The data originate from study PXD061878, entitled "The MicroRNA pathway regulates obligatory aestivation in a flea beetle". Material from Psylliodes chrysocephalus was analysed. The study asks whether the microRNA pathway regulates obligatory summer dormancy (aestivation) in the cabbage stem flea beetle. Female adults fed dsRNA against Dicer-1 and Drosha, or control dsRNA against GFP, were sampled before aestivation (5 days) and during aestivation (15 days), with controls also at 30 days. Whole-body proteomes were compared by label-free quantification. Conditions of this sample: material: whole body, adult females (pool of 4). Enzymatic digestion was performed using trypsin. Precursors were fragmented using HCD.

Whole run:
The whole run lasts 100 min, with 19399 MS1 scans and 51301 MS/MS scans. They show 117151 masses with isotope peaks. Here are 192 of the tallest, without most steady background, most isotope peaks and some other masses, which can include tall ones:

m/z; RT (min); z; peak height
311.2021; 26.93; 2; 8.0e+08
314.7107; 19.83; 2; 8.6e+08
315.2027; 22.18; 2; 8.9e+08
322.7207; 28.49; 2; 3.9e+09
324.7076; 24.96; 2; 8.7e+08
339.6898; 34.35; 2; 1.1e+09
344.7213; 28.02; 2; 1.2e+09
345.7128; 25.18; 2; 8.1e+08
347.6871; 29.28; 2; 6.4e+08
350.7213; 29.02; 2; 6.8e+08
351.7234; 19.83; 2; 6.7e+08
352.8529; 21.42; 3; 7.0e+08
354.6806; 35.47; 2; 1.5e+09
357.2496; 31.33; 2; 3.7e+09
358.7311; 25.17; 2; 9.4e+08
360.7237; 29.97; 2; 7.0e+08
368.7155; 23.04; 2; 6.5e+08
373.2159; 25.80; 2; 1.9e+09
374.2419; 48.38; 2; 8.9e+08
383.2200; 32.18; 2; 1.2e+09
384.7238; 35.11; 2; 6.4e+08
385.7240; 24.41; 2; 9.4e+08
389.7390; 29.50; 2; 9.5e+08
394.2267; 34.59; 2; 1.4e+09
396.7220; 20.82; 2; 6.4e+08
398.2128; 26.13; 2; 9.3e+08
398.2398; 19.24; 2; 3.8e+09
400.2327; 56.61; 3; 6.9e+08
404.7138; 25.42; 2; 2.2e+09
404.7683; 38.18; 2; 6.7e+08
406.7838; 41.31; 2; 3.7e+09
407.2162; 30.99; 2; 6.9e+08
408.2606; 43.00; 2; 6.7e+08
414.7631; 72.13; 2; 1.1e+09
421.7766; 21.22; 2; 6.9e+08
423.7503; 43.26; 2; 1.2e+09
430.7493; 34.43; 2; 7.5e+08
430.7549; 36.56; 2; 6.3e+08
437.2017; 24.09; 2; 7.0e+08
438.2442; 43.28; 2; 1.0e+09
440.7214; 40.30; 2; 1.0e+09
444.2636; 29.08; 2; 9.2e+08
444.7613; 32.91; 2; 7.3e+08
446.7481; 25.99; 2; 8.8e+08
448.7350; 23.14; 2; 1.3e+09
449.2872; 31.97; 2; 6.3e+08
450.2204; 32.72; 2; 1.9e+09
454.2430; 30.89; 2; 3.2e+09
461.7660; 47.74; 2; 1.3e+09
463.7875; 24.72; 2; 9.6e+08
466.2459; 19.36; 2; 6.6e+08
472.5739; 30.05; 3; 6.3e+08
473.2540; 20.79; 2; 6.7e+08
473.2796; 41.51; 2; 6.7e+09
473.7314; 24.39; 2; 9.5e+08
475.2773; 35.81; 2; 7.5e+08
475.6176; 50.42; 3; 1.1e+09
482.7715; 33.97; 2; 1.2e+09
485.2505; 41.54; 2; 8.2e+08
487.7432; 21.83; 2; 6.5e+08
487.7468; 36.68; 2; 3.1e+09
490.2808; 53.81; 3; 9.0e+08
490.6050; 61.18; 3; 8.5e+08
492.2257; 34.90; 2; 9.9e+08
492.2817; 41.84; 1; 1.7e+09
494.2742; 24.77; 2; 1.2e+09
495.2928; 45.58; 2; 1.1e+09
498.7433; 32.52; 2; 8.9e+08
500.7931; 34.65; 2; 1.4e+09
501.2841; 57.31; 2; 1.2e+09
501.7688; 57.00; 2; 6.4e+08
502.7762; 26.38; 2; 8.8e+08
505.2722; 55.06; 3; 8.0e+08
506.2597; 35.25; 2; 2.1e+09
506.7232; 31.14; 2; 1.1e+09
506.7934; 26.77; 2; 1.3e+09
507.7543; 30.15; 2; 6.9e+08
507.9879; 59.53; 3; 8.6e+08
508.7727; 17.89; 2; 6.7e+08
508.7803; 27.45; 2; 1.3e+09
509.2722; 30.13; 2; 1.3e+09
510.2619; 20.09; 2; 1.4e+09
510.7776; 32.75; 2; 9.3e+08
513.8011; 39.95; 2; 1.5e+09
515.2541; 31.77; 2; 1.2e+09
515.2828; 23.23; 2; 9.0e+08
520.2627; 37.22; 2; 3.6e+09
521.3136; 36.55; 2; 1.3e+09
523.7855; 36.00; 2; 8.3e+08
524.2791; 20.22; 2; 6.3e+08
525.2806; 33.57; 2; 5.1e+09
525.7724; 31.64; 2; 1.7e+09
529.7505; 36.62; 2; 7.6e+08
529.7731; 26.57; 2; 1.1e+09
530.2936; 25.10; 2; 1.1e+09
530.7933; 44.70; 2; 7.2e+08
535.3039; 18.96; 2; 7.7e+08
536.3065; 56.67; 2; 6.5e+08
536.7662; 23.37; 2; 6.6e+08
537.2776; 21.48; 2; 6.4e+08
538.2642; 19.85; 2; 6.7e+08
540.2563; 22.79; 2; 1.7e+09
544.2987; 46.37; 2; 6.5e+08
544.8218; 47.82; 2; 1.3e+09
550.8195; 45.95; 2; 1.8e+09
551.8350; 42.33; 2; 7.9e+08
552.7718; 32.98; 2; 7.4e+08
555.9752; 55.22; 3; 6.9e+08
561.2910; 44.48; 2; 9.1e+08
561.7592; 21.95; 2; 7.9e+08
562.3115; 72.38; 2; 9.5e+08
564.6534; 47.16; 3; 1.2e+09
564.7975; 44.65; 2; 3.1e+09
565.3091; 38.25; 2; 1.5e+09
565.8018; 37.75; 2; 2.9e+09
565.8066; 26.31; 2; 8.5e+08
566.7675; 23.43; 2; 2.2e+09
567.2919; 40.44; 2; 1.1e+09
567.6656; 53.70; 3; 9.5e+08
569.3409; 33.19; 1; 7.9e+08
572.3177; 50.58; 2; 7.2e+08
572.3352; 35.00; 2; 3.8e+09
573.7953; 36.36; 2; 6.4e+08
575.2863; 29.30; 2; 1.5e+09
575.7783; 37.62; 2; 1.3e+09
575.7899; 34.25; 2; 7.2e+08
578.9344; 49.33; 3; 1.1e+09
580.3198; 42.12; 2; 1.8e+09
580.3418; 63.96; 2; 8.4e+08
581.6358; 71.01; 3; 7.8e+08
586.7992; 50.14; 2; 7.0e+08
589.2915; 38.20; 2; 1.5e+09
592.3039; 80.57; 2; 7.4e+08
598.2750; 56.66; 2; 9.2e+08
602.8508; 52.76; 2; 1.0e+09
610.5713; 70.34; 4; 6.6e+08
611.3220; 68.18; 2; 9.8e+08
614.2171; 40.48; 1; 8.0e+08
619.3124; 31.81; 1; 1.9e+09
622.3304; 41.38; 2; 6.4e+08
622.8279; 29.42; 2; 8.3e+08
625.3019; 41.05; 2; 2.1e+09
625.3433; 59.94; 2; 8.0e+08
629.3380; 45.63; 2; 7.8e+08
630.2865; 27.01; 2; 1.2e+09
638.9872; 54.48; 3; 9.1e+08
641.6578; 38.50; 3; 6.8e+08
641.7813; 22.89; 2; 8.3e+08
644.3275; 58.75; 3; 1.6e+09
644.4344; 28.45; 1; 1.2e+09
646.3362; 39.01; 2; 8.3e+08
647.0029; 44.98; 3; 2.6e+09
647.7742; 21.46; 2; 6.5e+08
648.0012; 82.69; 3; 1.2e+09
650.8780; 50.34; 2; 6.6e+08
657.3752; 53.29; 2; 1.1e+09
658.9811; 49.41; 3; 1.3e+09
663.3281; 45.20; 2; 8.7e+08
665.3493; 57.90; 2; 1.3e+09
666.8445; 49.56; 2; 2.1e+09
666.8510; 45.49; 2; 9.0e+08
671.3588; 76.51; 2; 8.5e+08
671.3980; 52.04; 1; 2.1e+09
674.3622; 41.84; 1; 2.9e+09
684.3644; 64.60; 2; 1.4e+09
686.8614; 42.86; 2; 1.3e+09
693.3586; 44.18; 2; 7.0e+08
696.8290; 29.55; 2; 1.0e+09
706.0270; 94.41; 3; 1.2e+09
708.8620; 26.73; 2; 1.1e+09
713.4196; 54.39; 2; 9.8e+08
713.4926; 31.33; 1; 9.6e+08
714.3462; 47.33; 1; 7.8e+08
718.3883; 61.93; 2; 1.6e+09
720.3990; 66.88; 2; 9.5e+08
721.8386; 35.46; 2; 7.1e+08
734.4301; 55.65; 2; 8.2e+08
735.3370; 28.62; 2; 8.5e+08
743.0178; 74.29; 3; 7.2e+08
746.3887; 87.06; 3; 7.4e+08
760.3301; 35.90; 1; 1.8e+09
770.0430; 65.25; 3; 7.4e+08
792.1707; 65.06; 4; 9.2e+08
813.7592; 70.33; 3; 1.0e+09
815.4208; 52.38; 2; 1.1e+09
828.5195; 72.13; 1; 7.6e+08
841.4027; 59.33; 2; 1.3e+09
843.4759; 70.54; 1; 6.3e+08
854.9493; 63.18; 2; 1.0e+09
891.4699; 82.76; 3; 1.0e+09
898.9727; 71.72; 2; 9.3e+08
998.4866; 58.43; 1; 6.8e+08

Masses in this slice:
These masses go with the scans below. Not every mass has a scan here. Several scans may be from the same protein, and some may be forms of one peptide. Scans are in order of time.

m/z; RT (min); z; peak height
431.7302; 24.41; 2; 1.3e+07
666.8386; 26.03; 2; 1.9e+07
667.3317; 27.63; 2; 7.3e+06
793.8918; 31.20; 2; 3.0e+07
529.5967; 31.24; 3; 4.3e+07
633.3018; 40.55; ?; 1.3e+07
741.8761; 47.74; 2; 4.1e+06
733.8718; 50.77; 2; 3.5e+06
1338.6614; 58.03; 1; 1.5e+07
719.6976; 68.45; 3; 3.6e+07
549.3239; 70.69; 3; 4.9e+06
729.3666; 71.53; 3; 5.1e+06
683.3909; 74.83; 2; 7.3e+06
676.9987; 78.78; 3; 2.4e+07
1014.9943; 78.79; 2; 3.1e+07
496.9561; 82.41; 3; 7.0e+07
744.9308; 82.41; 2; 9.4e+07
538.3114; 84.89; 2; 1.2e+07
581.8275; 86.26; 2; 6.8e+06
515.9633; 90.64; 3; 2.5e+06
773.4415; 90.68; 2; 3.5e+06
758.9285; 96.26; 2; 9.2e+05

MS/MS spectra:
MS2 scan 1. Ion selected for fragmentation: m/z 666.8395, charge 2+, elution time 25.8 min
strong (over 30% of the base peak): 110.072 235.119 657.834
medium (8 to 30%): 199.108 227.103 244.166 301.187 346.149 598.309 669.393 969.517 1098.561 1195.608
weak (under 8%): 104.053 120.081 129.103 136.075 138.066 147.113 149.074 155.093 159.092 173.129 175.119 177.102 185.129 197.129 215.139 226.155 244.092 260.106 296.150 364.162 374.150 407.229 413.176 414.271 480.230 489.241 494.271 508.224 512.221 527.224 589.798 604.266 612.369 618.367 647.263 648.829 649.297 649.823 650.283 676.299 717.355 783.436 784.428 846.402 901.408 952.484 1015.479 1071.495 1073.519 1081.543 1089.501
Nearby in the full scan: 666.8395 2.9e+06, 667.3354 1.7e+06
What each peak is: 110.072 -> Imm-H, 129.103 -> y1-H2O, 147.113 -> y1, 159.092 -> Imm-W, 197.129 -> int TL-H2O, 199.108 -> int PT, 215.139 -> int TL, 226.155 -> y2-H2O, 227.103 -> int PE, 235.119 -> b2, 244.166 -> y2, 301.187 -> y3, 346.149 -> b3-H2O, 364.162 -> b3, 414.271 -> y4, 527.224 -> int PEWN, 589.798 -> y11-NH3++, 598.309 -> y11++, 612.369 -> y6, 647.263 -> b5-NH3, 657.834 -> parent-H2O++, 669.393 -> y7, 783.436 -> y8, 952.484 -> y9-NH3, 969.517 -> y9, 1071.495 -> b10-H2O, 1098.561 -> y10, 1195.608 -> y11
Peptide call: HPEWNGPTLGPK [very strong]
From: Calponin-homology (CH) domain-containing protein (PSYICH_LOCUS6428, A0A9P0CT23)

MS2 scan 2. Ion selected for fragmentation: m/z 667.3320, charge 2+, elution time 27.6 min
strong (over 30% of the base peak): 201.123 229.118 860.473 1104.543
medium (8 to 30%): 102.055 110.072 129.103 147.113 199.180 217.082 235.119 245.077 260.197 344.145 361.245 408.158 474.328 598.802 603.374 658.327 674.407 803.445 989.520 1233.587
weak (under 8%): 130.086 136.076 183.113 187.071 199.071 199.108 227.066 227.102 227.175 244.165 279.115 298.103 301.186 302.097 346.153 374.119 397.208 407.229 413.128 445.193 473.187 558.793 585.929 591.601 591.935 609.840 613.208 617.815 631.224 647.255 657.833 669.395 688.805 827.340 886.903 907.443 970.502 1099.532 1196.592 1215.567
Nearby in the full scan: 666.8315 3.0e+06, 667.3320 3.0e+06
Relative to scan 1, the neutral mass is about 0.98 Da heavier. Shared peaks include that scan's b2, y1, y2, y3 and y7. Moved by the same mass, divided by the ion's charge: that scan's y9 to 970.502, y10 to 1099.532, y11 to 1196.592, y11++ to 598.802.
What each peak is: 102.055 -> Imm-E, 110.072 -> Imm-H, 129.103 -> y1-H2O, 130.086 -> y1-NH3, 147.113 -> y1, 235.119 -> b2, 244.165 -> y2, 301.186 -> y3, 346.153 -> b3-H2O, 598.802 -> y11++, 647.255 -> b5-H2O, 658.327 -> parent-H2O++, 669.395 -> y7, 970.502 -> y9, 1099.532 -> y10, 1196.592 -> y11
Peptide call: HPEWN(+0.98)GPTLGPK [very strong]
From: Calponin-homology (CH) domain-containing protein (PSYICH_LOCUS6428, A0A9P0CT23)

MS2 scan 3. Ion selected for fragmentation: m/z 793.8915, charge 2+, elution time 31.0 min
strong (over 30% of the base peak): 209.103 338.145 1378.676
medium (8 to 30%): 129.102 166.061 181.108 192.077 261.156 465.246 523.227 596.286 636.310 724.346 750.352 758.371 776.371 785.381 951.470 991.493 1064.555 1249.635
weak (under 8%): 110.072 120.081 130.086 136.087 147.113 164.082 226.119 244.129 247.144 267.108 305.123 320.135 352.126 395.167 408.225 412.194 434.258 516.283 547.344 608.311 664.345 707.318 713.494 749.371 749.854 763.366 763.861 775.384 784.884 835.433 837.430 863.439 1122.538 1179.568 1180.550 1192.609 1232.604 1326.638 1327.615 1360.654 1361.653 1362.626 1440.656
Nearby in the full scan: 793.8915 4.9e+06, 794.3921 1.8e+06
What each peak is: 110.072 -> Imm-H, 120.081 -> Imm-F, 129.102 -> y1-H2O, 130.086 -> y1-NH3, 147.113 -> y1, 181.108 -> a2, 209.103 -> b2, 244.129 -> y2-NH3, 261.156 -> y2, 267.108 -> int HE, 320.135 -> b3-H2O, 338.145 -> b3, 395.167 -> b4, 408.225 -> y3, 465.246 -> y4, 523.227 -> b5, 596.286 -> y5, 608.311 -> a6, 636.310 -> b6, 707.318 -> y6-NH3, 724.346 -> y6, 749.371 -> y13-H2O++, 749.854 -> y13-NH3++, 750.352 -> b7, 758.371 -> y13++, 784.884 -> parent-H2O++, 785.381 -> parent-NH3++, 837.430 -> y7, 863.439 -> b8, 951.470 -> y8, 991.493 -> b9, 1064.555 -> y9, 1122.538 -> b10, 1179.568 -> b11, 1192.609 -> y10, 1232.604 -> y11-NH3, 1249.635 -> y11, 1326.638 -> b12, 1360.654 -> y12-H2O, 1361.653 -> y12-NH3, 1378.676 -> y12, 1440.656 -> b13
Peptide call: AHEGQLNLQMGFNK [very strong]
From: Calponin-homology (CH) domain-containing protein (PSYICH_LOCUS6428, A0A9P0CT23)

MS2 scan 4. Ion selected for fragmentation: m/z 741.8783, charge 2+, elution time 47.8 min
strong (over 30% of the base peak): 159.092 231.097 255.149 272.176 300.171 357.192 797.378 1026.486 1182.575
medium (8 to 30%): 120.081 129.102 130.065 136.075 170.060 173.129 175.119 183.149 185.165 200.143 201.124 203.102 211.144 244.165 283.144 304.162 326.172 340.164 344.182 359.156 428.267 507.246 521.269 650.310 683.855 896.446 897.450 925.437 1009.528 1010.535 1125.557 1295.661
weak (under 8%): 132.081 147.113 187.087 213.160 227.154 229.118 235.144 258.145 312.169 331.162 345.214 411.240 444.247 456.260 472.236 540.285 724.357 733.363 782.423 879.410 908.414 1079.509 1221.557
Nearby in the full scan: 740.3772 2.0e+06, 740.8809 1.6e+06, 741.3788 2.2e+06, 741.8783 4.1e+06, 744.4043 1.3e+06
What each peak is: 120.081 -> Imm-F, 159.092 -> Imm-W, 173.129 -> int VT-CO, 175.119 -> y1, 201.124 -> int VT, 258.145 -> int GVT, 272.176 -> a2, 300.171 -> b2, 357.192 -> b3, 428.267 -> a4, 456.260 -> b4, 521.269 -> y5, 650.310 -> y6, 797.378 -> y7, 908.414 -> y8-NH3, 925.437 -> y8, 1026.486 -> y9, 1125.557 -> y10, 1182.575 -> y11, 1295.661 -> y12
Peptide call: WLGVTQFESTSAR via the M+1 peak [very strong]
From: Aminopeptidase (PSYICH_LOCUS12343, A0A9P0GDV7)

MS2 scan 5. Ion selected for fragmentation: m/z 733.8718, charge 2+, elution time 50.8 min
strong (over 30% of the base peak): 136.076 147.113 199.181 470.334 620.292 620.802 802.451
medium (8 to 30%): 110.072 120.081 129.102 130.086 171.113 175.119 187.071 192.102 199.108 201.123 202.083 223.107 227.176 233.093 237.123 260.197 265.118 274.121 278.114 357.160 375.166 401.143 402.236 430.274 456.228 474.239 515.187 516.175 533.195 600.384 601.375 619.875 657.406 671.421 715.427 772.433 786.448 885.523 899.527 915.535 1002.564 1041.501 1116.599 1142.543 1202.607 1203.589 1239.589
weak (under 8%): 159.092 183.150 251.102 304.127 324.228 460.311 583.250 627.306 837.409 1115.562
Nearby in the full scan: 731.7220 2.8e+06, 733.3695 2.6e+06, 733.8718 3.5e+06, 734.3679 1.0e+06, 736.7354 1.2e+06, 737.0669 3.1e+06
What each peak is: 129.102 -> y1-H2O, 130.086 -> y1-NH3, 136.076 -> Imm-Y, 147.113 -> y1, 187.071 -> b2, 260.197 -> y2, 324.228 -> int PLL, 456.228 -> int NMPL, 470.334 -> y4, 533.195 -> b5-H2O, 601.375 -> y5, 802.451 -> y7, 915.535 -> y8, 1002.564 -> y9, 1116.599 -> y10
Peptide call: EGYNSISNMPLLK via the M+1 peak [very strong]
From: Aminopeptidase (PSYICH_LOCUS12343, A0A9P0GDV7)

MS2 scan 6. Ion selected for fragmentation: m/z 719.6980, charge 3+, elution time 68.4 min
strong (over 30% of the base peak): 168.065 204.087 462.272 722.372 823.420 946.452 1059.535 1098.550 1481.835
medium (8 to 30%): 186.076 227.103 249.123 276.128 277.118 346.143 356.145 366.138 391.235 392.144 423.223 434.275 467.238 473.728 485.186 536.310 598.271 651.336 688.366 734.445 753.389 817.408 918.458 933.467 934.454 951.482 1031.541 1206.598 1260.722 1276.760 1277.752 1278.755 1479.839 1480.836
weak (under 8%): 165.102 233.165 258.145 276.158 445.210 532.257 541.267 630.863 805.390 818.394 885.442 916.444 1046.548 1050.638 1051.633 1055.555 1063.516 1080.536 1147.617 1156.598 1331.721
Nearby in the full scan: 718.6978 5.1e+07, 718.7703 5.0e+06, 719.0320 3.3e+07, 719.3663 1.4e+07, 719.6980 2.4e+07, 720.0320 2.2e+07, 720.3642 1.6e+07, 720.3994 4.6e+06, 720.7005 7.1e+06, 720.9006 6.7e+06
What each peak is: 227.103 -> int PE, 249.123 -> int FE-CO, 258.145 -> y2-H2O, 276.158 -> y2, 277.118 -> int FE, 356.145 -> int PEE, 423.223 -> y3, 434.275 -> a4, 462.272 -> b4, 467.238 -> y8-H2O++, 473.728 -> b8++, 485.186 -> int PEEE, 536.310 -> y4, 541.267 -> y9-NH3++, 598.271 -> int PEEEI, 651.336 -> y5, 688.366 -> b6, 722.372 -> y6, 817.408 -> b7, 823.420 -> y7, 918.458 -> a8, 933.467 -> y16++, 934.454 -> y8-NH3, 946.452 -> b8, 951.482 -> y8, 1031.541 -> a9, 1059.535 -> b9, 1080.536 -> y9-H2O, 1098.550 -> y9, 1206.598 -> b10
Peptide call: KYGLPEEEIFQTADLFEK [very strong]
From: Calponin-homology (CH) domain-containing protein (PSYICH_LOCUS6428, A0A9P0CT23)

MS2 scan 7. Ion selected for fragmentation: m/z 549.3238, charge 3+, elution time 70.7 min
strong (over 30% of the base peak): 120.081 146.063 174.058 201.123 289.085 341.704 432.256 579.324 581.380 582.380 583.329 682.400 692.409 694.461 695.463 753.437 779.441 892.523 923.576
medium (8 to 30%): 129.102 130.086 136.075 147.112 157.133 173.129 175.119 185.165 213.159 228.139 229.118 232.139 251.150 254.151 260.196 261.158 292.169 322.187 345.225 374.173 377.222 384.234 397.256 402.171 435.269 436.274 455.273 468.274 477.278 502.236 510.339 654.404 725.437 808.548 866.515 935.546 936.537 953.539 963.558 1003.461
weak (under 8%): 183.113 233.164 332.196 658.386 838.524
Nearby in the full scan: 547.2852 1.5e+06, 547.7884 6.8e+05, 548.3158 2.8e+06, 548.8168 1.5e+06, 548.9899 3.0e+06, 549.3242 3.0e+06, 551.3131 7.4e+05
What each peak is: 120.081 -> Imm-F, 173.129 -> int IS-CO, 175.119 -> y1, 183.113 -> int IS-H2O, 201.123 -> int IS, 228.139 -> b4++, 232.139 -> y2, 233.164 -> int LF-CO, 261.158 -> int LF, 292.169 -> b5++, 341.704 -> b6++, 345.225 -> y3, 377.222 -> b7++, 384.234 -> b3, 432.256 -> y4, 455.273 -> b4, 468.274 -> b9-H2O++, 477.278 -> b9++, 579.324 -> y5, 583.329 -> b5, 654.404 -> a6, 682.400 -> b6, 692.409 -> y6, 725.437 -> a7, 753.437 -> b7, 779.441 -> y7, 838.524 -> a8, 866.515 -> b8, 892.523 -> y8, 935.546 -> b9-H2O, 936.537 -> b9-NH3, 953.539 -> b9, 963.558 -> y9
Peptide call: RNIAQVAISLFSLGR via the M+1 peak [very strong]
From: Calponin-homology (CH) domain-containing protein (PSYICH_LOCUS6428, A0A9P0CT23)

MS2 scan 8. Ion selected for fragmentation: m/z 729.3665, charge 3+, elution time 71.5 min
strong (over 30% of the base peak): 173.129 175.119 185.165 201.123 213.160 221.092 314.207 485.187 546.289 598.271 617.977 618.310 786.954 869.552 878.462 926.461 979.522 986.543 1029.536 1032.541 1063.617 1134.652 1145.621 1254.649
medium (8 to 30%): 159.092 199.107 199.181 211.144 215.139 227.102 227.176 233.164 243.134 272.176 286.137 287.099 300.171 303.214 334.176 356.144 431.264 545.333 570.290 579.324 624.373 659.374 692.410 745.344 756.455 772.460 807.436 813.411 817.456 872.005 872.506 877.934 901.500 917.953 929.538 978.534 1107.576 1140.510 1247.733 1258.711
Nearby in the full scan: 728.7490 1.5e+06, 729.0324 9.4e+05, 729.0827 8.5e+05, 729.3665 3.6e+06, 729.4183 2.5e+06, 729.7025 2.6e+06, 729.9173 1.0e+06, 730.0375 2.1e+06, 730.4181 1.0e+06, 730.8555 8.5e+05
What each peak is: 175.119 -> y1, 221.092 -> b2, 303.214 -> y2, 334.176 -> b3, 356.144 -> int PEE, 485.187 -> int PEEE, 579.324 -> y4, 598.271 -> int PEEEI, 617.977 -> y15+++, 618.310 -> y15+++ isotope, 692.410 -> y5, 745.344 -> int PEEEIF, 807.436 -> y6, 813.411 -> y13++, 877.934 -> y14++, 917.953 -> y15-NH3++, 926.461 -> y15++, 979.522 -> y8, 1107.576 -> y9, 1254.649 -> y10
Peptide call: YGLPEEEIFQTADLFEKR via the M+1 peak [very strong]
From: Calponin-homology (CH) domain-containing protein (PSYICH_LOCUS6428, A0A9P0CT23)

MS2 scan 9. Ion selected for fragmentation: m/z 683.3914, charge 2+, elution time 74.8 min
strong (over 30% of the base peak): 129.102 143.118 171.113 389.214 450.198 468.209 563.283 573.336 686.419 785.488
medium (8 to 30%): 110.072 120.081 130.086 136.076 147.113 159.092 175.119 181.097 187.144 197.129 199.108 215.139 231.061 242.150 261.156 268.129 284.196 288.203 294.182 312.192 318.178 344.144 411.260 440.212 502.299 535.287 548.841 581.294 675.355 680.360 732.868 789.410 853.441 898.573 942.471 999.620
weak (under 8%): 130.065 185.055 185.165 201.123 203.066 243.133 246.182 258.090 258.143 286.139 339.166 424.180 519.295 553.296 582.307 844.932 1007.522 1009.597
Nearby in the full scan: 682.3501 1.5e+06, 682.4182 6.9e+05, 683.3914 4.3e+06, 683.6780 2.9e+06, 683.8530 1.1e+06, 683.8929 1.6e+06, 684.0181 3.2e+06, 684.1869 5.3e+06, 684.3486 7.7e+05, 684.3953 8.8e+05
What each peak is: 129.102 -> y1-H2O, 130.086 -> y1-NH3, 147.113 -> y1, 171.113 -> int PT-CO, 181.097 -> int PT-H2O, 187.144 -> int TI-CO, 197.129 -> int TI-H2O, 199.108 -> int PT, 215.139 -> int TI, 242.150 -> int LAG, 261.156 -> y2, 268.129 -> int SPT-H2O, 284.196 -> int VIA, 286.139 -> int SPT, 294.182 -> int PTI-H2O, 312.192 -> int PTI, 318.178 -> y3, 389.214 -> y4, 411.260 -> int PTIV, 440.212 -> a5, 450.198 -> b5-H2O, 468.209 -> b5, 502.299 -> y5, 548.841 -> y11++, 553.296 -> a6, 563.283 -> b6-H2O, 573.336 -> y6, 581.294 -> b6, 680.360 -> b7, 686.419 -> y7, 785.488 -> y8, 898.573 -> y9, 999.620 -> y10
Peptide call: (-17.03)-QASPTIVIALAGNK [very strong]
From: small monomeric GTPase (PSYICH_LOCUS5608, A0A9P0GC58)

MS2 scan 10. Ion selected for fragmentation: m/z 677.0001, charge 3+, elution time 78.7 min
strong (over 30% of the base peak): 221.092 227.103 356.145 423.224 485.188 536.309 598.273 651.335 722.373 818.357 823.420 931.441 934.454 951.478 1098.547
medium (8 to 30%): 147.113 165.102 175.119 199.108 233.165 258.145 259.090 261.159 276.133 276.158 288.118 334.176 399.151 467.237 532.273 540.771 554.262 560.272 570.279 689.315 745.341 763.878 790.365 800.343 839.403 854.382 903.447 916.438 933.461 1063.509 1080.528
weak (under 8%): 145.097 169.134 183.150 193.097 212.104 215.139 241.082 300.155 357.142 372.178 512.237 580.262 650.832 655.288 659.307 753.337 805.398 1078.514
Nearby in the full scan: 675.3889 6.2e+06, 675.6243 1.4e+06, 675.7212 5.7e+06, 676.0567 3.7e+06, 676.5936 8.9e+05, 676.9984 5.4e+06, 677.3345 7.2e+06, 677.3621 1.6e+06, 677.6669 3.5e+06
Relative to scan 6, the neutral mass is about 128.09 Da lighter. The peaks in common include scan 6's y3, y4, y5, y6, y7, y8, y9 and y16++. Moved by the same mass: that scan's b4 to 334.176 (b3 here), b6 to 560.272 (b5 here), b7 to 689.315 (b6 here), b8 to 818.357 (b7 here), b9 to 931.441 (b8 here).
What each peak is: 147.113 -> y1, 193.097 -> a2, 199.108 -> int PE-CO, 221.092 -> b2, 227.103 -> int PE, 233.165 -> int IF-CO, 258.145 -> y2-H2O, 261.159 -> int IF, 276.133 -> int FQ, 276.158 -> y2, 288.118 -> int TAD, 300.155 -> int ADL, 334.176 -> b3, 356.145 -> int PEE, 372.178 -> int EEI, 423.224 -> y3, 467.237 -> y8-H2O++, 485.188 -> int PEEE, 532.273 -> a5, 536.309 -> y4, 540.771 -> y9-H2O++, 560.272 -> b5, 598.273 -> int PEEEI, 651.335 -> y5, 689.315 -> b6, 722.373 -> y6, 745.341 -> int PEEEIF, 790.365 -> a7, 800.343 -> b7-H2O, 818.357 -> b7, 823.420 -> y7, 839.403 -> y14-H2O++, 903.447 -> a8, 931.441 -> b8, 933.461 -> y16++, 934.454 -> y8-NH3, 951.478 -> y8, 1078.514 -> b9, 1080.528 -> y9-H2O, 1098.547 -> y9
Peptide call: YGLPEEEIFQTADLFEK [very strong]
From: Calponin-homology (CH) domain-containing protein (PSYICH_LOCUS6428, A0A9P0CT23)

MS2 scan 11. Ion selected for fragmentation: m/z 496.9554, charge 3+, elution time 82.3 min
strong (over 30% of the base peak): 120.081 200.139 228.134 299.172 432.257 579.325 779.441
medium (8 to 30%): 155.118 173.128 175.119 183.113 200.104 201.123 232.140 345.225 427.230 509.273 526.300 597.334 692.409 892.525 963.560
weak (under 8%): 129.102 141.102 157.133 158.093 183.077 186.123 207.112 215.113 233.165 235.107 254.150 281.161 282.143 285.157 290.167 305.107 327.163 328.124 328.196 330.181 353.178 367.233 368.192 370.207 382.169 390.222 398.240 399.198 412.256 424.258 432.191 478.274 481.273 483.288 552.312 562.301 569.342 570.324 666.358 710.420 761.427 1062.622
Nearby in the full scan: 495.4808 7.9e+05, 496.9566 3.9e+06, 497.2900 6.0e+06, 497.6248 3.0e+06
What each peak is: 120.081 -> Imm-F, 158.093 -> y1-NH3, 173.128 -> int IS-CO, 175.119 -> y1, 183.113 -> int IS-H2O, 200.104 -> int AQ, 200.139 -> a2, 201.123 -> int IS, 207.112 -> int FS-CO, 215.113 -> y2-NH3, 228.134 -> b2, 232.140 -> y2, 235.107 -> int FS, 281.161 -> b3-H2O, 282.143 -> b3-NH3, 290.167 -> y5++, 299.172 -> b3, 328.196 -> y3-NH3, 345.225 -> y3, 370.207 -> int AQVA, 390.222 -> y7++, 412.256 -> int IAQV, 427.230 -> b4, 432.257 -> y4, 509.273 -> b5-NH3, 526.300 -> b5, 562.301 -> y5-NH3, 569.342 -> a6, 579.325 -> y5, 597.334 -> b6, 692.409 -> y6, 710.420 -> b7, 761.427 -> y7-H2O, 779.441 -> y7, 892.525 -> y8, 963.560 -> y9, 1062.622 -> y10
Peptide call: NIAQVAISLFSLGR [very strong]
From: Calponin-homology (CH) domain-containing protein (PSYICH_LOCUS6428, A0A9P0CT23)

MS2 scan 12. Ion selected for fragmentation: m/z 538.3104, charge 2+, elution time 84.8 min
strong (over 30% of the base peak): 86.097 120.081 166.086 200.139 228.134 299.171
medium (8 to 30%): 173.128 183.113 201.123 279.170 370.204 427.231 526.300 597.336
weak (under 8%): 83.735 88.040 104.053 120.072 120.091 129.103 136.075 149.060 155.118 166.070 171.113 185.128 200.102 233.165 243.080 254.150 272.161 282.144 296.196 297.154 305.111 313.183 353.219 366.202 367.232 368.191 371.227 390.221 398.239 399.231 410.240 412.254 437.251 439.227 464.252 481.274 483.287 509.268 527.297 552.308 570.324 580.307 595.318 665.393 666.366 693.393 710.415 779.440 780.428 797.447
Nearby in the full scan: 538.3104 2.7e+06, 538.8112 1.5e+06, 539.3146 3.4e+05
Against scan 11, the neutral mass is about 413.24 Da lighter. Recurring here: scan 11's b2, b3, b4, b5, b6 and b7. Shifted by that mass: that scan's y5 to 166.086 (y1 here), y6 to 279.170 (y2 here), y7 to 366.202 (y3 here).
What each peak is: 86.097 -> Imm-L/I, 120.081 -> Imm-F, 166.086 -> y1, 171.113 -> int VA, 173.128 -> int IS-CO, 183.113 -> int IS-H2O, 185.128 -> int IA, 200.102 -> int AQ, 200.139 -> a2, 201.123 -> int IS, 228.134 -> b2, 254.150 -> int AIS-H2O, 272.161 -> int AIS, 279.170 -> y2, 282.144 -> b3-NH3, 299.171 -> b3, 366.202 -> y3, 371.227 -> int VAIS, 412.254 -> int IAQV, 427.231 -> b4, 509.268 -> b5-NH3, 526.300 -> b5, 580.307 -> b6-NH3, 597.336 -> b6, 693.393 -> b7-NH3, 710.415 -> b7, 779.440 -> b8-H2O, 780.428 -> b8-NH3, 797.447 -> b8
Peptide call: NIAQVAISLF [very strong]
From: Calponin-homology (CH) domain-containing protein (PSYICH_LOCUS6428, A0A9P0CT23)

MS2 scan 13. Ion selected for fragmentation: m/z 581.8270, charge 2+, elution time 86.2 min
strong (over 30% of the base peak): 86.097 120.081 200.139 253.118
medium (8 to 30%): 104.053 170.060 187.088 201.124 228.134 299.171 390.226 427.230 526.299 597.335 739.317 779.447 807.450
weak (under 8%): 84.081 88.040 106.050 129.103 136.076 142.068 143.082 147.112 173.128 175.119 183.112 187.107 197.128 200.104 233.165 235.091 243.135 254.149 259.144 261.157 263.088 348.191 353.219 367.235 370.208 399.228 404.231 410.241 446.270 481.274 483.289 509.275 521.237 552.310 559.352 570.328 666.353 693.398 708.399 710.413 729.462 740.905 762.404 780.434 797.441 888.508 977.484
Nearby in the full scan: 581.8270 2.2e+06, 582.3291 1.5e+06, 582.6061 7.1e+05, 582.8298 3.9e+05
Compared with scan 12, the neutral mass is about 87.03 Da heavier. The peaks in common include scan 12's b2, b3, b4, b5, b6 and b7. Shifted by that mass: scan 12's y1 to 253.118 (y2 here).
What each peak is: 86.097 -> Imm-L/I, 88.040 -> y1-H2O, 106.050 -> y1, 120.081 -> Imm-F, 173.128 -> int IS-CO, 183.112 -> int IS-H2O, 200.104 -> int AQ, 200.139 -> a2, 201.124 -> int IS, 228.134 -> b2, 253.118 -> y2, 299.171 -> b3, 348.191 -> y3-H2O, 370.208 -> int AQVA, 427.230 -> b4, 509.275 -> b5-NH3, 526.299 -> b5, 597.335 -> b6, 693.398 -> b7-NH3, 710.413 -> b7, 779.447 -> b8-H2O
Peptide call: NIAQVAISLFS [very strong]
From: Calponin-homology (CH) domain-containing protein (PSYICH_LOCUS6428, A0A9P0CT23)

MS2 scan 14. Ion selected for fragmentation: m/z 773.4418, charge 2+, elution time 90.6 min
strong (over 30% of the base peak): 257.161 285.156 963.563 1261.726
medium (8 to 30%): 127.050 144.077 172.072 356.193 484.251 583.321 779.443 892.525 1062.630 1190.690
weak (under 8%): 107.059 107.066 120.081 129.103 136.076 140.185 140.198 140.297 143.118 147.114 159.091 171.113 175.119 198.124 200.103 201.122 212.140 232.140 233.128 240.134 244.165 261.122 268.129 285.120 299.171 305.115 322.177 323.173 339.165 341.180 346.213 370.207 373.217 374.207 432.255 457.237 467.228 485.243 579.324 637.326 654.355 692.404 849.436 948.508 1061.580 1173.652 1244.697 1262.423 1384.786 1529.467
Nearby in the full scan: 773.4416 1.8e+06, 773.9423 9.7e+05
Compared with scan 11, the neutral mass is about 57.02 Da heavier. The peaks in common include that scan's y2, y4, y5, y6, y7, y8, y9 and y10. Moved by the same mass: scan 11's b2 to 285.156, b3 to 356.193, b4 to 484.251, b5 to 583.321, b6 to 654.355.
What each peak is: 120.081 -> Imm-F, 143.118 -> int VA-CO, 144.077 -> a1, 171.113 -> int VA, 172.072 -> b1, 175.119 -> y1, 200.103 -> int AQ, 201.122 -> int IS, 232.140 -> y2, 257.161 -> a2, 268.129 -> b2-NH3, 285.156 -> b2, 299.171 -> int AQV, 339.165 -> b3-NH3, 356.193 -> b3, 370.207 -> int AQVA, 432.255 -> y4, 467.228 -> b4-NH3, 484.251 -> b4, 579.324 -> y5, 583.321 -> b5, 637.326 -> b6-NH3, 654.355 -> b6, 692.404 -> y6, 779.443 -> y7, 892.525 -> y8, 963.563 -> y9, 1062.630 -> y10, 1173.652 -> y11-NH3, 1190.690 -> y11, 1244.697 -> y12-NH3, 1261.726 -> y12
Peptide call: (+57.02)-NIAQVAISLFSLGR [moderate]
From: Calponin-homology (CH) domain-containing protein (PSYICH_LOCUS6428, A0A9P0CT23), if the peptide is right

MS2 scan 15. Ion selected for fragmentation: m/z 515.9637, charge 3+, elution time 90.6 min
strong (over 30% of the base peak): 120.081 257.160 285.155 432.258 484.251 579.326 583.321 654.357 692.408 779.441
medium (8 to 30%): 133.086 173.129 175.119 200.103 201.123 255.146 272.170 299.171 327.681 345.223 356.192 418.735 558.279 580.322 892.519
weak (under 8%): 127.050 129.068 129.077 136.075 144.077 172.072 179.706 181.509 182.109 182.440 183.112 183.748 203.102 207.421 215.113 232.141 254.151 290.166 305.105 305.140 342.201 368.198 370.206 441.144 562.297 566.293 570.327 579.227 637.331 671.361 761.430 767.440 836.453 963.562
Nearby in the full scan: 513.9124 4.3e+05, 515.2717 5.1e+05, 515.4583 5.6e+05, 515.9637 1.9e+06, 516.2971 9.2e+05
Compared with scan 11, this peptide measures about 57.02 Da heavier. Shared peaks include scan 11's y3, y4, y5, y5++, y6, y7, y8 and y9. Shifted by that mass: that scan's b2 to 285.155, b3 to 356.192, b4 to 484.251, b5 to 583.321, b6 to 654.357.
What each peak is: 120.081 -> Imm-F, 144.077 -> a1, 172.072 -> b1, 173.129 -> int IS-CO, 175.119 -> y1, 183.112 -> int IS-H2O, 200.103 -> int AQ, 201.123 -> int IS, 215.113 -> y2-NH3, 232.141 -> y2, 257.160 -> a2, 285.155 -> b2, 290.166 -> y5++, 299.171 -> int AQV, 345.223 -> y3, 356.192 -> b3, 370.206 -> int AQVA, 432.258 -> y4, 484.251 -> b4, 562.297 -> y5-NH3, 566.293 -> b5-NH3, 579.326 -> y5, 583.321 -> b5, 637.331 -> b6-NH3, 654.357 -> b6, 692.408 -> y6, 761.430 -> y7-H2O, 767.440 -> b7, 779.441 -> y7, 836.453 -> b8-H2O, 892.519 -> y8, 963.562 -> y9
Peptide call: (+57.02)-NIAQVAISLFSLGR [strong]
From: Calponin-homology (CH) domain-containing protein (PSYICH_LOCUS6428, A0A9P0CT23)

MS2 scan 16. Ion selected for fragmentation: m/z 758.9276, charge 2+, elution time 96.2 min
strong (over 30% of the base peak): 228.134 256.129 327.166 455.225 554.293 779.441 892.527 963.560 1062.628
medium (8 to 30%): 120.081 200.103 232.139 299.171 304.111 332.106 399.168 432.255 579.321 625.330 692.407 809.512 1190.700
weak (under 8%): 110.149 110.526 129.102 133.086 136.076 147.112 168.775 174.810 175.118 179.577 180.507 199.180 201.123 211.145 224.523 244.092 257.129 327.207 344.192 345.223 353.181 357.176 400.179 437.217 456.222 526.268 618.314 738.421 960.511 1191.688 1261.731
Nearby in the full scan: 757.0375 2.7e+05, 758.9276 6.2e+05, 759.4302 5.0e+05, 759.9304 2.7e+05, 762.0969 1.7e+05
Relative to scan 11, this peptide measures about 28.00 Da heavier. Recurring here: that scan's y3, y4, y5, y6, y7, y8, y9 and y10. Shifted by that mass: scan 11's b2 to 256.129, b3 to 327.166, b4 to 455.225, b5 to 554.293, b6 to 625.330.
What each peak is: 120.081 -> Imm-F, 175.118 -> y1, 200.103 -> int AQ, 201.123 -> int IS, 228.134 -> a2, 232.139 -> y2, 256.129 -> b2, 299.171 -> a3, 327.166 -> b3, 345.223 -> y3, 432.255 -> y4, 437.217 -> b4-H2O, 455.225 -> b4, 554.293 -> b5, 579.321 -> y5, 625.330 -> b6, 692.407 -> y6, 738.421 -> b7, 779.441 -> y7, 892.527 -> y8, 963.560 -> y9, 1062.628 -> y10, 1190.700 -> y11, 1261.731 -> y12
Peptide call: (+27.99)-NIAQVAISLFSLGR [strong]
From: Calponin-homology (CH) domain-containing protein (PSYICH_LOCUS6428, A0A9P0CT23)

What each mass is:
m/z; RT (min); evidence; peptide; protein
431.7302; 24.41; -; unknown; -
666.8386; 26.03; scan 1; HPEWNGPTLGPK; Calponin-homology (CH) domain-containing protein (A0A9P0CT23)
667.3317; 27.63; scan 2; HPEWN(+0.98)GPTLGPK; Calponin-homology (CH) domain-containing protein (A0A9P0CT23)
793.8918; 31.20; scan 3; AHEGQLNLQMGFNK; Calponin-homology (CH) domain-containing protein (A0A9P0CT23)
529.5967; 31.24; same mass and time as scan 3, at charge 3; AHEGQLNLQMGFNK; Calponin-homology (CH) domain-containing protein (A0A9P0CT23)
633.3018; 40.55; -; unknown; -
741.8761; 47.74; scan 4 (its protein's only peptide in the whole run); WLGVTQFESTSAR via the M+1 peak; Aminopeptidase (A0A9P0GDV7) (rests on one peptide)
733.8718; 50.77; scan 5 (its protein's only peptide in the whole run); EGYNSISNMPLLK via the M+1 peak; Aminopeptidase (A0A9P0GDV7) (rests on one peptide)
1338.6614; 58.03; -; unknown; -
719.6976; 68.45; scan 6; KYGLPEEEIFQTADLFEK; Calponin-homology (CH) domain-containing protein (A0A9P0CT23)
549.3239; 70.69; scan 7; RNIAQVAISLFSLGR via the M+1 peak; Calponin-homology (CH) domain-containing protein (A0A9P0CT23)
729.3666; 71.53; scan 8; YGLPEEEIFQTADLFEKR via the M+1 peak; Calponin-homology (CH) domain-containing protein (A0A9P0CT23)
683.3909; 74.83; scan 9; (-17.03)-QASPTIVIALAGNK; small monomeric GTPase (A0A9P0GC58)
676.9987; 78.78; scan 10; YGLPEEEIFQTADLFEK; Calponin-homology (CH) domain-containing protein (A0A9P0CT23)
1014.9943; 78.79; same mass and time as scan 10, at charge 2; YGLPEEEIFQTADLFEK; Calponin-homology (CH) domain-containing protein (A0A9P0CT23)
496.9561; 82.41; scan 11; NIAQVAISLFSLGR; Calponin-homology (CH) domain-containing protein (A0A9P0CT23)
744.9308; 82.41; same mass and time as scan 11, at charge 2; NIAQVAISLFSLGR; Calponin-homology (CH) domain-containing protein (A0A9P0CT23)
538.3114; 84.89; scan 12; NIAQVAISLF; Calponin-homology (CH) domain-containing protein (A0A9P0CT23)
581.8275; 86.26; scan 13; NIAQVAISLFS; Calponin-homology (CH) domain-containing protein (A0A9P0CT23)
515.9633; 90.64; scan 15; (+57.02)-NIAQVAISLFSLGR; Calponin-homology (CH) domain-containing protein (A0A9P0CT23)
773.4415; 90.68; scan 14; (+57.02)-NIAQVAISLFSLGR (uncertain); Calponin-homology (CH) domain-containing protein (A0A9P0CT23), if the peptide is right
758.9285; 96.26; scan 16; (+27.99)-NIAQVAISLFSLGR; Calponin-homology (CH) domain-containing protein (A0A9P0CT23)

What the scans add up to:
- Scans 1, 2, 3, 6, 7, 8, 10, 11, 12, 13, 15 and 16: 9 peptides of Calponin-homology (CH) domain-containing protein (PSYICH_LOCUS6428, A0A9P0CT23). These scans cover residues 76-108, 113-124 and 140-153 of its 169 residues. Scan 14 may belong here too.
- Scans 4 and 5: 2 peptides of Aminopeptidase (PSYICH_LOCUS12343, A0A9P0GDV7). These scans cover residues 149-161 and 184-196 of its 918 residues.